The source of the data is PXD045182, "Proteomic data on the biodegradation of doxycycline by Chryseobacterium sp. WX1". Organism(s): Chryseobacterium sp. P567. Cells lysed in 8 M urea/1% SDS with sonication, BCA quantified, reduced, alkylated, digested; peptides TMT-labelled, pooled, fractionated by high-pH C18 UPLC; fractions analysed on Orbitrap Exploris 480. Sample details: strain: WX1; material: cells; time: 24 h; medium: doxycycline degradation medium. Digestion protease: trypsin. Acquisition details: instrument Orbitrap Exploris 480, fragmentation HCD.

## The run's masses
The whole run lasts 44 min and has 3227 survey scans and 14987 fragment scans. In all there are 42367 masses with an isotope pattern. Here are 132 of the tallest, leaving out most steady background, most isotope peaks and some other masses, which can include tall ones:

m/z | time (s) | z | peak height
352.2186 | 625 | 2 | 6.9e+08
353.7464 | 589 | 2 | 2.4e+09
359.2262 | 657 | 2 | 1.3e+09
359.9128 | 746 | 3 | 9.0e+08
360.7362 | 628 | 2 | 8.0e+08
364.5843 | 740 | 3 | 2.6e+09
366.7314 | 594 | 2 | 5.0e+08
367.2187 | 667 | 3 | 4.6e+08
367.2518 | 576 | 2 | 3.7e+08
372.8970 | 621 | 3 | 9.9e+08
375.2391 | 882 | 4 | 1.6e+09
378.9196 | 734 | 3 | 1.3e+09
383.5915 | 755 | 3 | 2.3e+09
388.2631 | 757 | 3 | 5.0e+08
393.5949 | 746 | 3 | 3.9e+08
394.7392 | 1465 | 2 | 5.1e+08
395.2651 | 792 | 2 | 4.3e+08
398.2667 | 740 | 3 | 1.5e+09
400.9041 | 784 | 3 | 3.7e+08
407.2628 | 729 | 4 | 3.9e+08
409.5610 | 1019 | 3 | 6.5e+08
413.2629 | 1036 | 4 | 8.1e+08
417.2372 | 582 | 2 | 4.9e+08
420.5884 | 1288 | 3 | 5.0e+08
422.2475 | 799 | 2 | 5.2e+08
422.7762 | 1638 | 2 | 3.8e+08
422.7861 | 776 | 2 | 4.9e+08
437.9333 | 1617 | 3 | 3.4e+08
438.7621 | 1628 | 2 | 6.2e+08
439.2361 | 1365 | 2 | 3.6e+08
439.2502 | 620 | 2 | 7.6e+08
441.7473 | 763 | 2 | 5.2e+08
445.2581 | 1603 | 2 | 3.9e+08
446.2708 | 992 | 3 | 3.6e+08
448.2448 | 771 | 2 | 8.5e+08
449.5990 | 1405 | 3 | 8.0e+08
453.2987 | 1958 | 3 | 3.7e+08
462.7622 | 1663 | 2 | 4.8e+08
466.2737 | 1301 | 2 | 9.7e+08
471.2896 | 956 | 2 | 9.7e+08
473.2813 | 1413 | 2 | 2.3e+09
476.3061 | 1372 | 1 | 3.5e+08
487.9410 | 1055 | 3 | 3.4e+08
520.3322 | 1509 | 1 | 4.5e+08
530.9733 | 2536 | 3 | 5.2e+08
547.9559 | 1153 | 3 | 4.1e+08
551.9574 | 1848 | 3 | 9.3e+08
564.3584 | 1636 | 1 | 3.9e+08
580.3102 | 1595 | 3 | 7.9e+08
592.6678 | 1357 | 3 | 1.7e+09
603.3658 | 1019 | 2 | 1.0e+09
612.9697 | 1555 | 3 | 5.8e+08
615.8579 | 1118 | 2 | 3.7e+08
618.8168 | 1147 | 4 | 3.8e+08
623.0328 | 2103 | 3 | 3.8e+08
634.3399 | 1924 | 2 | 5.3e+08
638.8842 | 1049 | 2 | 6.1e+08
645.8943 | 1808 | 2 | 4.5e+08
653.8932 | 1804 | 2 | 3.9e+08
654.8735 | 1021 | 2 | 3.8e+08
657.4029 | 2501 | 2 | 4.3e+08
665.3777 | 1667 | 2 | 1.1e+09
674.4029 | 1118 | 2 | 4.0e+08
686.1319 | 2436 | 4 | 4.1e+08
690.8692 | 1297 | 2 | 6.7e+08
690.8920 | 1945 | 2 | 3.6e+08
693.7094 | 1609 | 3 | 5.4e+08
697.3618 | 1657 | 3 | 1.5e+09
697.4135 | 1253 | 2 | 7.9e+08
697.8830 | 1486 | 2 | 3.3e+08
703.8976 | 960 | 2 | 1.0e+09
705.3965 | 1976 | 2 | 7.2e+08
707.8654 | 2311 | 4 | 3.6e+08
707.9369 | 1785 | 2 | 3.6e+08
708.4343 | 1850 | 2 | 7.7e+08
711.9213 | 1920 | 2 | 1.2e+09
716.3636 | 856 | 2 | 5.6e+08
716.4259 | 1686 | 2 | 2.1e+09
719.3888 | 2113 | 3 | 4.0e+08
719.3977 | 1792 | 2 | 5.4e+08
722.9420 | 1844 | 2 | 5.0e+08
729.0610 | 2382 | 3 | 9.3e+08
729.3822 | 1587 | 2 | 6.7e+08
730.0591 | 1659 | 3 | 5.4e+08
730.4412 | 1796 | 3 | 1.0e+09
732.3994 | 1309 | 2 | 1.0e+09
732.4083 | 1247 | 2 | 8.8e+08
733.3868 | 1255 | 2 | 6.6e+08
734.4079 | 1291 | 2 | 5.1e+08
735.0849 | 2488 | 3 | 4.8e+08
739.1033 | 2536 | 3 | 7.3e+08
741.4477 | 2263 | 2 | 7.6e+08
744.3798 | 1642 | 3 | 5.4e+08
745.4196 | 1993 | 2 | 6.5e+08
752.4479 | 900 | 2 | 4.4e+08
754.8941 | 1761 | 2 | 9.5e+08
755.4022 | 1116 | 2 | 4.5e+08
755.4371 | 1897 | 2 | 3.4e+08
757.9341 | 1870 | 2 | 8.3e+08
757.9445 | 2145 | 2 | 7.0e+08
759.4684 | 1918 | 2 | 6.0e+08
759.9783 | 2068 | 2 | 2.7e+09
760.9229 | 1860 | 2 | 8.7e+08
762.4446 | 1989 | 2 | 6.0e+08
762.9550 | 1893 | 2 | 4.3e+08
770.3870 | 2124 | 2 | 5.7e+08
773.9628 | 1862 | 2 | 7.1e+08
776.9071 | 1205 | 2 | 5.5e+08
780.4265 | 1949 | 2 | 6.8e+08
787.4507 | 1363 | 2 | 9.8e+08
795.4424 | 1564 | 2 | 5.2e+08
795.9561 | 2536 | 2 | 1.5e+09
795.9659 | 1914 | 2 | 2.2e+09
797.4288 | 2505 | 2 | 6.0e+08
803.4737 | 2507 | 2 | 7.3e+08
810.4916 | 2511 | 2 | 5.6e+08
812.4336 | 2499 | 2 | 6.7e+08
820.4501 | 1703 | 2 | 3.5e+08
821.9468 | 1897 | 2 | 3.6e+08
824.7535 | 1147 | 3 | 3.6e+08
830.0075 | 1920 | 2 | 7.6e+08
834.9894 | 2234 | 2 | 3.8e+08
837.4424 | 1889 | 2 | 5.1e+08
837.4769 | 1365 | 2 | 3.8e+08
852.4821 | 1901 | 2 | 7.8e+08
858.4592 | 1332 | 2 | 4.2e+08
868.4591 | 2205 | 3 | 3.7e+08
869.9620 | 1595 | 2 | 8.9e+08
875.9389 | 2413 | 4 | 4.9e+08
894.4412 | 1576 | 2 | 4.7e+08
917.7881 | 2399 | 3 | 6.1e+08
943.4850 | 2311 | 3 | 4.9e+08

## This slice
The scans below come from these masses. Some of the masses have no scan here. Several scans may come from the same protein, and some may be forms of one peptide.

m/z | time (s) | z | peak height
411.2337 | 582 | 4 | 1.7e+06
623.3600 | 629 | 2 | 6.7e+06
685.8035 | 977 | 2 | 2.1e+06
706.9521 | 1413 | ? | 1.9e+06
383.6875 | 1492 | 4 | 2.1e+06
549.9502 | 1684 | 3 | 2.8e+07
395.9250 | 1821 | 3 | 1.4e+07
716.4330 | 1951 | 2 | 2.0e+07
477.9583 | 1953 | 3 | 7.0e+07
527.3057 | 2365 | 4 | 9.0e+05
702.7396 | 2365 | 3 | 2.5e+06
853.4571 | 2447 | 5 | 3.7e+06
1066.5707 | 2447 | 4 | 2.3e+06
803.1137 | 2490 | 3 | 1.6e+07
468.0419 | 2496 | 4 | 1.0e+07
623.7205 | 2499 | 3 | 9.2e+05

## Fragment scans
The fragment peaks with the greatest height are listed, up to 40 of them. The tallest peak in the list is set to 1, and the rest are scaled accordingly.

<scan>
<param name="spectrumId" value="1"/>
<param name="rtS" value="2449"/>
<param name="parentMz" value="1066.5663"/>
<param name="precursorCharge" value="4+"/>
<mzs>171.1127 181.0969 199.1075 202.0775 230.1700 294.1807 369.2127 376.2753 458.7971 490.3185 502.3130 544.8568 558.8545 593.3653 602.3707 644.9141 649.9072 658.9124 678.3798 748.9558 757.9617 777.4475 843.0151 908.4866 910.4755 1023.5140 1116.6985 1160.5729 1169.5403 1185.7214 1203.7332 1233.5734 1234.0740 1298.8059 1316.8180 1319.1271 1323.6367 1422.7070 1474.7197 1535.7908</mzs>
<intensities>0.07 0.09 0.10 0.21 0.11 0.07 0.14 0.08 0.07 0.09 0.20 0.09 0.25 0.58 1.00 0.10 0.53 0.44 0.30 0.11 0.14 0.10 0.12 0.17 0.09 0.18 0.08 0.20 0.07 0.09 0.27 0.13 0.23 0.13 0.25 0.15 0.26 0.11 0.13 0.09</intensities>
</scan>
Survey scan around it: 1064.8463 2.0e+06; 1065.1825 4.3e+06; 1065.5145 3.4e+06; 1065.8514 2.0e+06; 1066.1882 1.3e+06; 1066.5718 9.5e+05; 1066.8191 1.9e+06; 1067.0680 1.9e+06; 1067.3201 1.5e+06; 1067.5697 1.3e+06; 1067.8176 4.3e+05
Ions assigned: y1 = 376.28, y2 = 490.32, y4 = 678.38, y5 = 777.45, y6 = 908.49, y7 = 1023.51, y8 = 1160.57, y9 = 1323.64, y10 = 1422.71, y11 = 1535.79, y14^2+ = 910.48, y19^2+ = 1169.54, y21^2+ = 1233.57, b4^2+ = 458.80, b5^2+ = 502.31, b6 = 1116.70, b6^2+ = 558.85, b7 = 1203.73, b7^2+ = 602.37, b8 = 1316.82, b8^2+ = 658.91, b10^2+ = 757.96, b12^2+ = 843.02, b7-18 = 1185.72, b7-18^2+ = 593.37, b8-18 = 1298.81, b8-18^2+ = 649.91, b10-18^2+ = 748.96, IG internal = 171.11, PT-18 internal = 181.10, PT internal = 199.11, PTIG internal = 369.21, intact tag = 230.17, y21^2+ isotope = 1234.07
Candidate sequences:
#1 [+229.1629]-K[+229.1629]VTESISIPTIGIGAGADC[+57.0215]DGQVLVYHDMVGMNK[+229.1629] (99%)
Protein: 3-methyl-2-oxobutanoate hydroxymethyltransferase (panB, A0A411DP04, Chryseobacterium indologenes)

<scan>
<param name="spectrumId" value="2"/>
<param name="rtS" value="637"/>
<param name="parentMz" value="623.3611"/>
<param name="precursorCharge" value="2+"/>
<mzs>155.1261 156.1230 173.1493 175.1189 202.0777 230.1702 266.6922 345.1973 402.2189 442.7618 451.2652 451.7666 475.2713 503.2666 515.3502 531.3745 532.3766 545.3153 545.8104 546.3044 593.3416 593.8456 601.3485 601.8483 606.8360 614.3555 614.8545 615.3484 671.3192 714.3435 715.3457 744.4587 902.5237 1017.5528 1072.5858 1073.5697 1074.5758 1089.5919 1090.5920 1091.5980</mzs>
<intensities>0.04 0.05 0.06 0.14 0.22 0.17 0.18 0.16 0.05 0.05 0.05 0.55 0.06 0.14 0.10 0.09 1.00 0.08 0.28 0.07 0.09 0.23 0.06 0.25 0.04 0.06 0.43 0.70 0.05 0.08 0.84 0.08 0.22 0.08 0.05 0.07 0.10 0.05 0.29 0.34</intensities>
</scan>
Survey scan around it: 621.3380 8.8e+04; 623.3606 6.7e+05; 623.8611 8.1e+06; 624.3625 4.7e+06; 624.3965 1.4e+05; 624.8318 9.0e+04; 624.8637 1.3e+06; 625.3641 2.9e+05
Ions assigned: no ion series assigned
Candidate sequences: none found

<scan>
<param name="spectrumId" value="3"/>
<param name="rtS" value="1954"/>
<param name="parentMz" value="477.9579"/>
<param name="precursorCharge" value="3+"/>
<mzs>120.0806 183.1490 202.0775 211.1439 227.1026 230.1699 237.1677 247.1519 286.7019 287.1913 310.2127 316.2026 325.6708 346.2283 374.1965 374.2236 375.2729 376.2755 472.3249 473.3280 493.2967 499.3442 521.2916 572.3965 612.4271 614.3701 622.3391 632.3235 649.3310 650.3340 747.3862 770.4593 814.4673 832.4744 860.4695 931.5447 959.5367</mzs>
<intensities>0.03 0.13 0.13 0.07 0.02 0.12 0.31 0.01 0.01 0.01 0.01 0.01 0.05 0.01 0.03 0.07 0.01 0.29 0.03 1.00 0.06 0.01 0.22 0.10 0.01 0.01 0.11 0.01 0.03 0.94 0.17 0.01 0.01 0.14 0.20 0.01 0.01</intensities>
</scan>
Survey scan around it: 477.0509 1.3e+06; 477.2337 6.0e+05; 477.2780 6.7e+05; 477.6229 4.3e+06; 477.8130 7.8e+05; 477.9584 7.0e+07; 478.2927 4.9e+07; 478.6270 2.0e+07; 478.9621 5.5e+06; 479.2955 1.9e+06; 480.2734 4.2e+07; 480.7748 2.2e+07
Ions assigned: y1 = 376.28, y2 = 473.33, y2^2+ = 237.17, y3 = 572.40, y3^2+ = 286.70, b1 = 287.19, b2 = 374.22, b3 = 521.29, b4 = 650.33, b5 = 747.39, b6 = 860.47, b7 = 959.54, b4-18 = 632.32, a2 = 346.23, a3 = 493.30, a4 = 622.34, a6 = 832.47, a7 = 931.54, PI-28 internal = 183.15, PI internal = 211.14, EP internal = 227.10, PIV internal = 310.21, Imm-F = 120.08, intact tag = 230.17
Candidate sequences:
#1 [+229.1629]-GSFEPIVPK[+229.1629] (99%)
Protein: Uncharacterized protein (EU348_18085, A0A411DRI6, Chryseobacterium indologenes)

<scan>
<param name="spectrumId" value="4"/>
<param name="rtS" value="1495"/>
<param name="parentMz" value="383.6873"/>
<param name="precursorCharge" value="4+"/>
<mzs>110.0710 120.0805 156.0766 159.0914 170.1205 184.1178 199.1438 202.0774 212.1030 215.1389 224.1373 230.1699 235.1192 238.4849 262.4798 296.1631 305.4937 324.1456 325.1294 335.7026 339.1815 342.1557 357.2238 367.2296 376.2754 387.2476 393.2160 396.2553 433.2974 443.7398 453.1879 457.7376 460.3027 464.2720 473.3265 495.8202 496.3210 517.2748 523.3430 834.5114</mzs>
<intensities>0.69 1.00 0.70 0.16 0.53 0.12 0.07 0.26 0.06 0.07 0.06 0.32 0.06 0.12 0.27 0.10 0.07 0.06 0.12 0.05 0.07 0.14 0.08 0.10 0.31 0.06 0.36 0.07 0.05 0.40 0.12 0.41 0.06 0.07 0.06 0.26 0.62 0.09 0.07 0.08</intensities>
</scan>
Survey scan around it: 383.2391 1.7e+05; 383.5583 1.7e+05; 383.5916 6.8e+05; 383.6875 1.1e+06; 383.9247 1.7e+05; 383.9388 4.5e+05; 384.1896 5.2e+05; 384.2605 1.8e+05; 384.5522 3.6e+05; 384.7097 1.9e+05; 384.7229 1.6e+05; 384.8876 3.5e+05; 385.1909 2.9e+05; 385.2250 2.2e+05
Ions assigned: y1 = 156.08, y2 = 342.16, b1 = 367.23, b1^2+ = 184.12, b3^2+ = 335.70, b3^3+ = 224.14, b4^2+ = 393.22, b4^3+ = 262.48, b5^2+ = 457.74, b5^3+ = 305.49, y2-18 = 324.15, y3-18 = 453.19, Imm-H = 110.07, Imm-F = 120.08, Imm-W = 159.09, intact tag = 230.17
Candidate sequences:
#1 [+229.1629]-HFRDEFEWH (99%)
Protein: NADH-quinone oxidoreductase subunit F (AOB46_18555, A0A0N0IUK7, Chryseobacterium indologenes)

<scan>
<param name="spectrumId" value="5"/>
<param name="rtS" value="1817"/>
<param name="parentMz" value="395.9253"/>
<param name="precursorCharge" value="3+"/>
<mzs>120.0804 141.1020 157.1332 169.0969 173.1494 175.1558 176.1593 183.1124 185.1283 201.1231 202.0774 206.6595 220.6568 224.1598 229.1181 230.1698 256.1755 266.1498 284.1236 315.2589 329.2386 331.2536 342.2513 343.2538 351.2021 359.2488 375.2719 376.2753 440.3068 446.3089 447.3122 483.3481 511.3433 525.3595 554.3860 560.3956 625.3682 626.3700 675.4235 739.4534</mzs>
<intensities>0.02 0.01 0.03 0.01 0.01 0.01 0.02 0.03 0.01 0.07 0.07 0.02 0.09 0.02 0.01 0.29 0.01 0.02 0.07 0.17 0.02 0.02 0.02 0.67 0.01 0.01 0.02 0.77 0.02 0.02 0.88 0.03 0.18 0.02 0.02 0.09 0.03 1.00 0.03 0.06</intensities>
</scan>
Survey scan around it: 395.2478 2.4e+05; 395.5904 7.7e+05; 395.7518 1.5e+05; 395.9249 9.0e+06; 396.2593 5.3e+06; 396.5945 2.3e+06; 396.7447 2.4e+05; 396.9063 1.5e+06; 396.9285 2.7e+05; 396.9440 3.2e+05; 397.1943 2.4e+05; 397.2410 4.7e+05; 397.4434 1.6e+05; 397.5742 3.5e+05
Ions assigned: y1 = 376.28, y2 = 447.31, y2^2+ = 224.16, y3 = 560.40, y4 = 675.42, b1 = 343.25, b2 = 440.31, b3 = 511.34, b4 = 626.37, b5 = 739.45, y1-17 = 359.25, a1 = 315.26, a3 = 483.35, PA-28 internal = 141.10, LA-28 internal = 157.13, PA internal = 169.10, LA internal = 185.13, DL-28 internal = 201.12, DL internal = 229.12, PAD internal = 284.12, intact tag = 230.17
Candidate sequences:
#1 [+229.1629]-IPADLAK[+229.1629] (99%)
Protein: 3-methyl-2-oxobutanoate hydroxymethyltransferase (panB, A0A411DP04, Chryseobacterium indologenes)

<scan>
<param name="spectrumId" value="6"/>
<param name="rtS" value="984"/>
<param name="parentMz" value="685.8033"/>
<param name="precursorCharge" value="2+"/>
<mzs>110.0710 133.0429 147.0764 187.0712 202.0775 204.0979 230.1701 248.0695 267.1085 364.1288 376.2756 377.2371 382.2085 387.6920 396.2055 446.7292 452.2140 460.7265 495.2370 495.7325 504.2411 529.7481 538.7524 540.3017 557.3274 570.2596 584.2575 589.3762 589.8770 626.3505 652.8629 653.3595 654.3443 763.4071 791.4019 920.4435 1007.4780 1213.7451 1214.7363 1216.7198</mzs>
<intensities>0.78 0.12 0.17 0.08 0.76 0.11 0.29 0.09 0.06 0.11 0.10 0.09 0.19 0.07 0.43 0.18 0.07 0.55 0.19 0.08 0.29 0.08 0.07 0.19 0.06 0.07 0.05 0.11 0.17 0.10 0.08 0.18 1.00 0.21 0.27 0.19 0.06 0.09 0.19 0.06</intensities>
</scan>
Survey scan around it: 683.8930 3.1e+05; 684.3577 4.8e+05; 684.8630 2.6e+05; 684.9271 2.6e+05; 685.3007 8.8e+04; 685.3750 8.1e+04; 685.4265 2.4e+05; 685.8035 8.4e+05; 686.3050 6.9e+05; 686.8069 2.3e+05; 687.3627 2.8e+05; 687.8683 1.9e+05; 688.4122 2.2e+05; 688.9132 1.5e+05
Ions assigned: y1 = 147.08, y2 = 204.10, y3 = 364.13, b1 = 377.24, b2 = 540.30, b3 = 654.34, b4 = 791.40, b4^2+ = 396.21, b5 = 920.44, b5^2+ = 460.73, b6 = 1007.48, b6^2+ = 504.24, b7^2+ = 584.26, y2-17 = 187.07, b4-17^2+ = 387.69, b5-17^2+ = 452.21, b6-18^2+ = 495.24, b6-17^2+ = 495.73, a3 = 626.35, a4 = 763.41, SC[+57.0215] internal = 248.07, HE internal = 267.11, Imm-H = 110.07, Imm-C(cam) = 133.04, intact tag = 230.17
Candidate sequences:
#1 [+229.1629]-FYNHESC[+57.0215]GQ (99%)
Protein: NADH-quinone oxidoreductase subunit F (AOB46_18555, A0A0N0IUK7, Chryseobacterium indologenes)

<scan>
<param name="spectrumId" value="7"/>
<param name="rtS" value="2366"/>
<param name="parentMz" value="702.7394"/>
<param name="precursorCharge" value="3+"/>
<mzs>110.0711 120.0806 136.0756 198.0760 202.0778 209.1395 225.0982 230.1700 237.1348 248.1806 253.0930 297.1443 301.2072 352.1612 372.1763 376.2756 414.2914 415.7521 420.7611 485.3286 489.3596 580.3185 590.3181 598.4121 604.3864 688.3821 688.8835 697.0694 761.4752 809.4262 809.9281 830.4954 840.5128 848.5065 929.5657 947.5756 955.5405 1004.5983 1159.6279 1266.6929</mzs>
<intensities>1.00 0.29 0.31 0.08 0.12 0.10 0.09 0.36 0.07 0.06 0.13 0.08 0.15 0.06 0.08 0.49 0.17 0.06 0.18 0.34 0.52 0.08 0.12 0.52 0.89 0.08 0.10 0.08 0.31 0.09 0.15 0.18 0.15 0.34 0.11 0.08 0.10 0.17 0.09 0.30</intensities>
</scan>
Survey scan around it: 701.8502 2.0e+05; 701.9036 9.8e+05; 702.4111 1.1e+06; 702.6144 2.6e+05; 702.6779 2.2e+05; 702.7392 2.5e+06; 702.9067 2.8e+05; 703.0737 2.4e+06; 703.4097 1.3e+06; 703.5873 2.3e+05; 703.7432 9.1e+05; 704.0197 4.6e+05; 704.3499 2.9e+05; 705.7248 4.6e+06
Ions assigned: y1 = 376.28, y2 = 489.36, y3 = 604.39, y5 = 840.51, y5^2+ = 420.76, y6 = 955.54, y8 = 1159.63, y8^2+ = 580.32, b1 = 301.21, b2 = 414.29, b3 = 485.33, b4 = 598.41, b5 = 761.48, b6 = 848.51, b7 = 947.58, b8 = 1004.60, b10 = 1266.69, b13^2+ = 809.43, b6-18 = 830.50, b7-18 = 929.57, HV-28 internal = 209.14, DH-28 internal = 225.10, HV internal = 237.13, DH internal = 253.09, DHV internal = 352.16, Imm-H = 110.07, Imm-F = 120.08, Imm-Y = 136.08, intact tag = 230.17, b13^2+ isotope = 809.93
Candidate sequences:
#1 [+229.1629]-AIALYSVGFDHVDIK[+229.1629] (99%)
Protein: Glyoxylate/hydroxypyruvate reductase B (EU348_10285, A0A411DMG2, Chryseobacterium indologenes)

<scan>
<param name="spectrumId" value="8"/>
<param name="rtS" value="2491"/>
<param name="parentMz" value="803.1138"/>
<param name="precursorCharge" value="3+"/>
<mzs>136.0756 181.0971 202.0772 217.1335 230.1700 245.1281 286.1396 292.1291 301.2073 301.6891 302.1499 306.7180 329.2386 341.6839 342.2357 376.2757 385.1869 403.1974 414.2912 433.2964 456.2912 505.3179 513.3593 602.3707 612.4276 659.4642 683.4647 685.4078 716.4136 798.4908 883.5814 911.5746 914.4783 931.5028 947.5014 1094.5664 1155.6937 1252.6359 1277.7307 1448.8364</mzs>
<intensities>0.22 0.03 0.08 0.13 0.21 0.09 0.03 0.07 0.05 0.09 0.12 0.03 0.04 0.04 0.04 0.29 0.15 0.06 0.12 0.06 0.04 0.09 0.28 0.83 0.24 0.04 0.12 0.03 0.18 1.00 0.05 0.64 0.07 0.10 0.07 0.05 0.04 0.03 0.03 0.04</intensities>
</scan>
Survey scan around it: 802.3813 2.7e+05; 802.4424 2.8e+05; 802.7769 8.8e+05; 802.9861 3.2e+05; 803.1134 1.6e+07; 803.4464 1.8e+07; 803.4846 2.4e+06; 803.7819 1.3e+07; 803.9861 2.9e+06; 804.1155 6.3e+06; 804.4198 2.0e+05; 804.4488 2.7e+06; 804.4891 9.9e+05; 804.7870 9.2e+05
Ions assigned: y1 = 376.28, y2 = 505.32, y3 = 602.37, y3^2+ = 301.69, y4 = 716.41, y6 = 931.50, y7 = 1094.57, y9 = 1252.64, b1 = 301.21, b2 = 414.29, b3 = 513.36, b4 = 612.43, b5 = 683.46, b6 = 798.49, b7 = 911.57, b9 = 1155.69, y6-17 = 914.48, a7 = 883.58, PF-28 internal = 217.13, PF internal = 245.13, VAD internal = 286.14, YQ internal = 292.13, PFG internal = 302.15, PFGT internal = 403.20, Imm-Y = 136.08, intact tag = 230.17
Candidate sequences:
#1 [+229.1629]-ALVVADLPFGTYQSNPEK[+229.1629] (99%)
Protein: 3-methyl-2-oxobutanoate hydroxymethyltransferase (panB, A0A411DP04, Chryseobacterium indologenes)

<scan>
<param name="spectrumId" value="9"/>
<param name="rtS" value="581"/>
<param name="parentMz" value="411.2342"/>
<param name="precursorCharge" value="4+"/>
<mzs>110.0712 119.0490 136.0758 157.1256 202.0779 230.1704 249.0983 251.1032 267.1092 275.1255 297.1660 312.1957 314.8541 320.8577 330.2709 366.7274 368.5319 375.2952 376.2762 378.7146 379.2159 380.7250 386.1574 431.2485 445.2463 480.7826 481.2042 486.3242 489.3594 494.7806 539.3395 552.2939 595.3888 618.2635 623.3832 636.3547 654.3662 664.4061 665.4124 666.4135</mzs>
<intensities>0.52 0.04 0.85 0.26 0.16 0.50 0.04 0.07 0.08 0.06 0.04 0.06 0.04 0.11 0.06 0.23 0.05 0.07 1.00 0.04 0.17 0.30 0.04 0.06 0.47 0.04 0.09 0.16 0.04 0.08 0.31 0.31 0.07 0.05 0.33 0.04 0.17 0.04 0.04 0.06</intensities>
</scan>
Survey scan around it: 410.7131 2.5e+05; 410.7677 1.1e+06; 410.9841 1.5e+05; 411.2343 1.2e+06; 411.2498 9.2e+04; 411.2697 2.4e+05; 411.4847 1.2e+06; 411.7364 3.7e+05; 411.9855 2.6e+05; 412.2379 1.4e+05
Ions assigned: y1 = 376.28, y2 = 539.34, y3 = 654.37, b2 = 486.32, b3 = 623.38, b3^2+ = 312.20, b4^2+ = 380.73, b5^2+ = 445.25, b5^3+ = 297.17, b6^2+ = 494.78, b7^2+ = 552.29, b7^3+ = 368.53, y3-18 = 636.35, a1 = 330.27, a3 = 595.39, HE-18 internal = 249.10, HE internal = 267.11, HH internal = 275.13, HEVD internal = 481.20, Imm-H = 110.07, Imm-Y = 136.08, intact tag = 230.17
Candidate sequences:
#1 K[+229.1629]QHHEVDYK[+229.1629] (55%)
#2 [+229.1629]-KQHHEVDYK[+229.1629] (35%)
Localization is not certain.
Protein: Uncharacterized protein (EU348_18085, A0A411DRI6, Chryseobacterium indologenes)

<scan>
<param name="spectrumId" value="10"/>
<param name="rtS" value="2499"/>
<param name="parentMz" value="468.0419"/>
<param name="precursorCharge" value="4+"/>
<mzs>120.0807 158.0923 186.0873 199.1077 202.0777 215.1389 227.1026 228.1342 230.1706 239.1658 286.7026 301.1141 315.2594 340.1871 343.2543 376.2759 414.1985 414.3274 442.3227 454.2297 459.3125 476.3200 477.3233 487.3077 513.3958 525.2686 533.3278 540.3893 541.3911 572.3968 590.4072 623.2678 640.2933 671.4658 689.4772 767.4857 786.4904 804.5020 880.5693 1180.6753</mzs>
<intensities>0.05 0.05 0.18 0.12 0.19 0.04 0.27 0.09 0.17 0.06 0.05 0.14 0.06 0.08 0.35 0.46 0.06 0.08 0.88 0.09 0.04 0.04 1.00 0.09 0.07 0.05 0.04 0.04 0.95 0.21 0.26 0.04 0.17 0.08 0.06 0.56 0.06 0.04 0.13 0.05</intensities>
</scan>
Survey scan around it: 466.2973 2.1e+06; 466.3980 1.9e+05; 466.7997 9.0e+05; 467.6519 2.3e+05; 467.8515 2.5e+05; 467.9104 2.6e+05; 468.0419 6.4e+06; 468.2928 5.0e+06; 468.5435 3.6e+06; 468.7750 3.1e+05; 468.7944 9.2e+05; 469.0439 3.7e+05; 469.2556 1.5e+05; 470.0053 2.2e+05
Ions assigned: y1 = 376.28, y2 = 477.32, y2^2+ = 239.17, y3 = 590.41, y4 = 689.48, y5 = 804.50, b1 = 343.25, b2 = 442.32, b3 = 541.39, b5 = 767.49, b6 = 880.57, b9 = 1180.68, y2-18 = 459.31, y3-18 = 572.40, y3-18^2+ = 286.70, y4-18 = 671.47, y5-18 = 786.49, a1 = 315.26, a2 = 414.33, a3 = 513.40, NA-28 internal = 158.09, NA internal = 186.09, PE-28 internal = 199.11, LT internal = 215.14, PE internal = 227.10, IN internal = 228.13, NAD internal = 301.11, PEI internal = 340.19, INAD internal = 414.20, PEIN internal = 454.23, PEINA internal = 525.27, PEINAD internal = 640.29, intact tag = 230.17
Candidate sequences:
#1 [+229.1629]-LVVPEINADVLTK[+229.1629] (99%)
Protein: Aspartate-semialdehyde dehydrogenase (asd, A0AAD0YXN7, Chryseobacterium indologenes)

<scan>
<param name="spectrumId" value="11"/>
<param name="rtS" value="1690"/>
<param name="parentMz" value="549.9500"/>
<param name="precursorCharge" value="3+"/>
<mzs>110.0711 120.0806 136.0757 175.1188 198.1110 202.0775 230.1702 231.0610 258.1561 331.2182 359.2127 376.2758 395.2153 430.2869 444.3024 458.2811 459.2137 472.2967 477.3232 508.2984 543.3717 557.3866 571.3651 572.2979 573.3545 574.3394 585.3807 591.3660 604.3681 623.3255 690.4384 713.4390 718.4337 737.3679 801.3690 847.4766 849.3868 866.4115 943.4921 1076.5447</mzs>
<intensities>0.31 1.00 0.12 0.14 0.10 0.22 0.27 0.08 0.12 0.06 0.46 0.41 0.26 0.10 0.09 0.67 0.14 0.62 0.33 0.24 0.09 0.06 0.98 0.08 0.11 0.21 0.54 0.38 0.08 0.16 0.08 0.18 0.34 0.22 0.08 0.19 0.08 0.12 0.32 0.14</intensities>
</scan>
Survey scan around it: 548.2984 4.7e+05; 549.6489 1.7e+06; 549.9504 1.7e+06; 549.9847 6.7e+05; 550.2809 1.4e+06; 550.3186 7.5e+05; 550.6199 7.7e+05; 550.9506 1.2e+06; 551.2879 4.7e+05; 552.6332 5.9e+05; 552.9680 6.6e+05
Ions assigned: y1 = 175.12, y3 = 459.21, y4 = 572.30, y6 = 801.37, b1 = 359.21, b2 = 458.28, b3 = 571.37, b4 = 718.43, b5 = 847.48, b7 = 1076.54, b10^2+ = 737.37, y2-64 = 258.16, y3-64 = 395.22, y4-64 = 508.30, y5-64 = 623.33, y7-64 = 866.41, a1 = 331.22, a2 = 430.29, a3 = 543.37, a4 = 690.44, Imm-H = 110.07, Imm-F = 120.08, intact tag = 230.17
Candidate sequences:
#1 [+229.1629]-EVLFENDLHM[+15.9949]R (98%)
Protein: Uncharacterized protein (EU348_18085, A0A411DRI6, Chryseobacterium indologenes) (or a close relative)

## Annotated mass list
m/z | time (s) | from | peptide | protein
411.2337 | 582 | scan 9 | K[+229.1629]QHHEVDYK[+229.1629] (site uncertain) | Uncharacterized protein (A0A411DRI6)
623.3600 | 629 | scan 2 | unknown | -
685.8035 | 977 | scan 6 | [+229.1629]-FYNHESC[+57.0215]GQ | NADH-quinone oxidoreductase subunit F (A0A0N0IUK7)
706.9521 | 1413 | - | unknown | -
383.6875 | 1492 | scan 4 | [+229.1629]-HFRDEFEWH | NADH-quinone oxidoreductase subunit F (A0A0N0IUK7)
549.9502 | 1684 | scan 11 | [+229.1629]-EVLFENDLHM[+15.9949]R | Uncharacterized protein (A0A411DRI6) (or a close relative)
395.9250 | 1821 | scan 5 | [+229.1629]-IPADLAK[+229.1629] | panB
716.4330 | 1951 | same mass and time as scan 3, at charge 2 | [+229.1629]-GSFEPIVPK[+229.1629] | Uncharacterized protein (A0A411DRI6)
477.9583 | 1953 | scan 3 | [+229.1629]-GSFEPIVPK[+229.1629] | Uncharacterized protein (A0A411DRI6)
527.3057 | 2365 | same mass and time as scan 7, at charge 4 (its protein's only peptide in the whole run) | [+229.1629]-AIALYSVGFDHVDIK[+229.1629] | Glyoxylate/hydroxypyruvate reductase B (A0A411DMG2) (rests on one peptide)
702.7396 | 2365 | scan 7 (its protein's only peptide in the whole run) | [+229.1629]-AIALYSVGFDHVDIK[+229.1629] | Glyoxylate/hydroxypyruvate reductase B (A0A411DMG2) (rests on one peptide)
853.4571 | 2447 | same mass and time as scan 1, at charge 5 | [+229.1629]-K[+229.1629]VTESISIPTIGIGAGADC[+57.0215]DGQVLVYHDMVGMNK[+229.1629] | panB
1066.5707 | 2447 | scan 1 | [+229.1629]-K[+229.1629]VTESISIPTIGIGAGADC[+57.0215]DGQVLVYHDMVGMNK[+229.1629] | panB
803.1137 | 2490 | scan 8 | [+229.1629]-ALVVADLPFGTYQSNPEK[+229.1629] | panB
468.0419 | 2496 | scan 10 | [+229.1629]-LVVPEINADVLTK[+229.1629] | asd
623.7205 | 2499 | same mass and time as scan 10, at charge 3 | [+229.1629]-LVVPEINADVLTK[+229.1629] | asd

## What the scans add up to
- Scans 1, 5 and 8: 3 peptides of 3-methyl-2-oxobutanoate hydroxymethyltransferase (panB, A0A411DP04, Chryseobacterium indologenes). These scans cover residues 85-102 and 191-231 of its 271 residues.
- Scans 3, 9 and 11: 3 peptides of Uncharacterized protein (EU348_18085, A0A411DRI6, Chryseobacterium indologenes). These scans cover residues 93-101, 260-270 and 295-303 of its 563 residues. 1 of the peptides could also come from a close relative.
- Scans 4 and 6: 2 peptides of NADH-quinone oxidoreductase subunit F (AOB46_18555, A0A0N0IUK7, Chryseobacterium indologenes). These scans cover residues 348-356 and 416-424 of its 452 residues.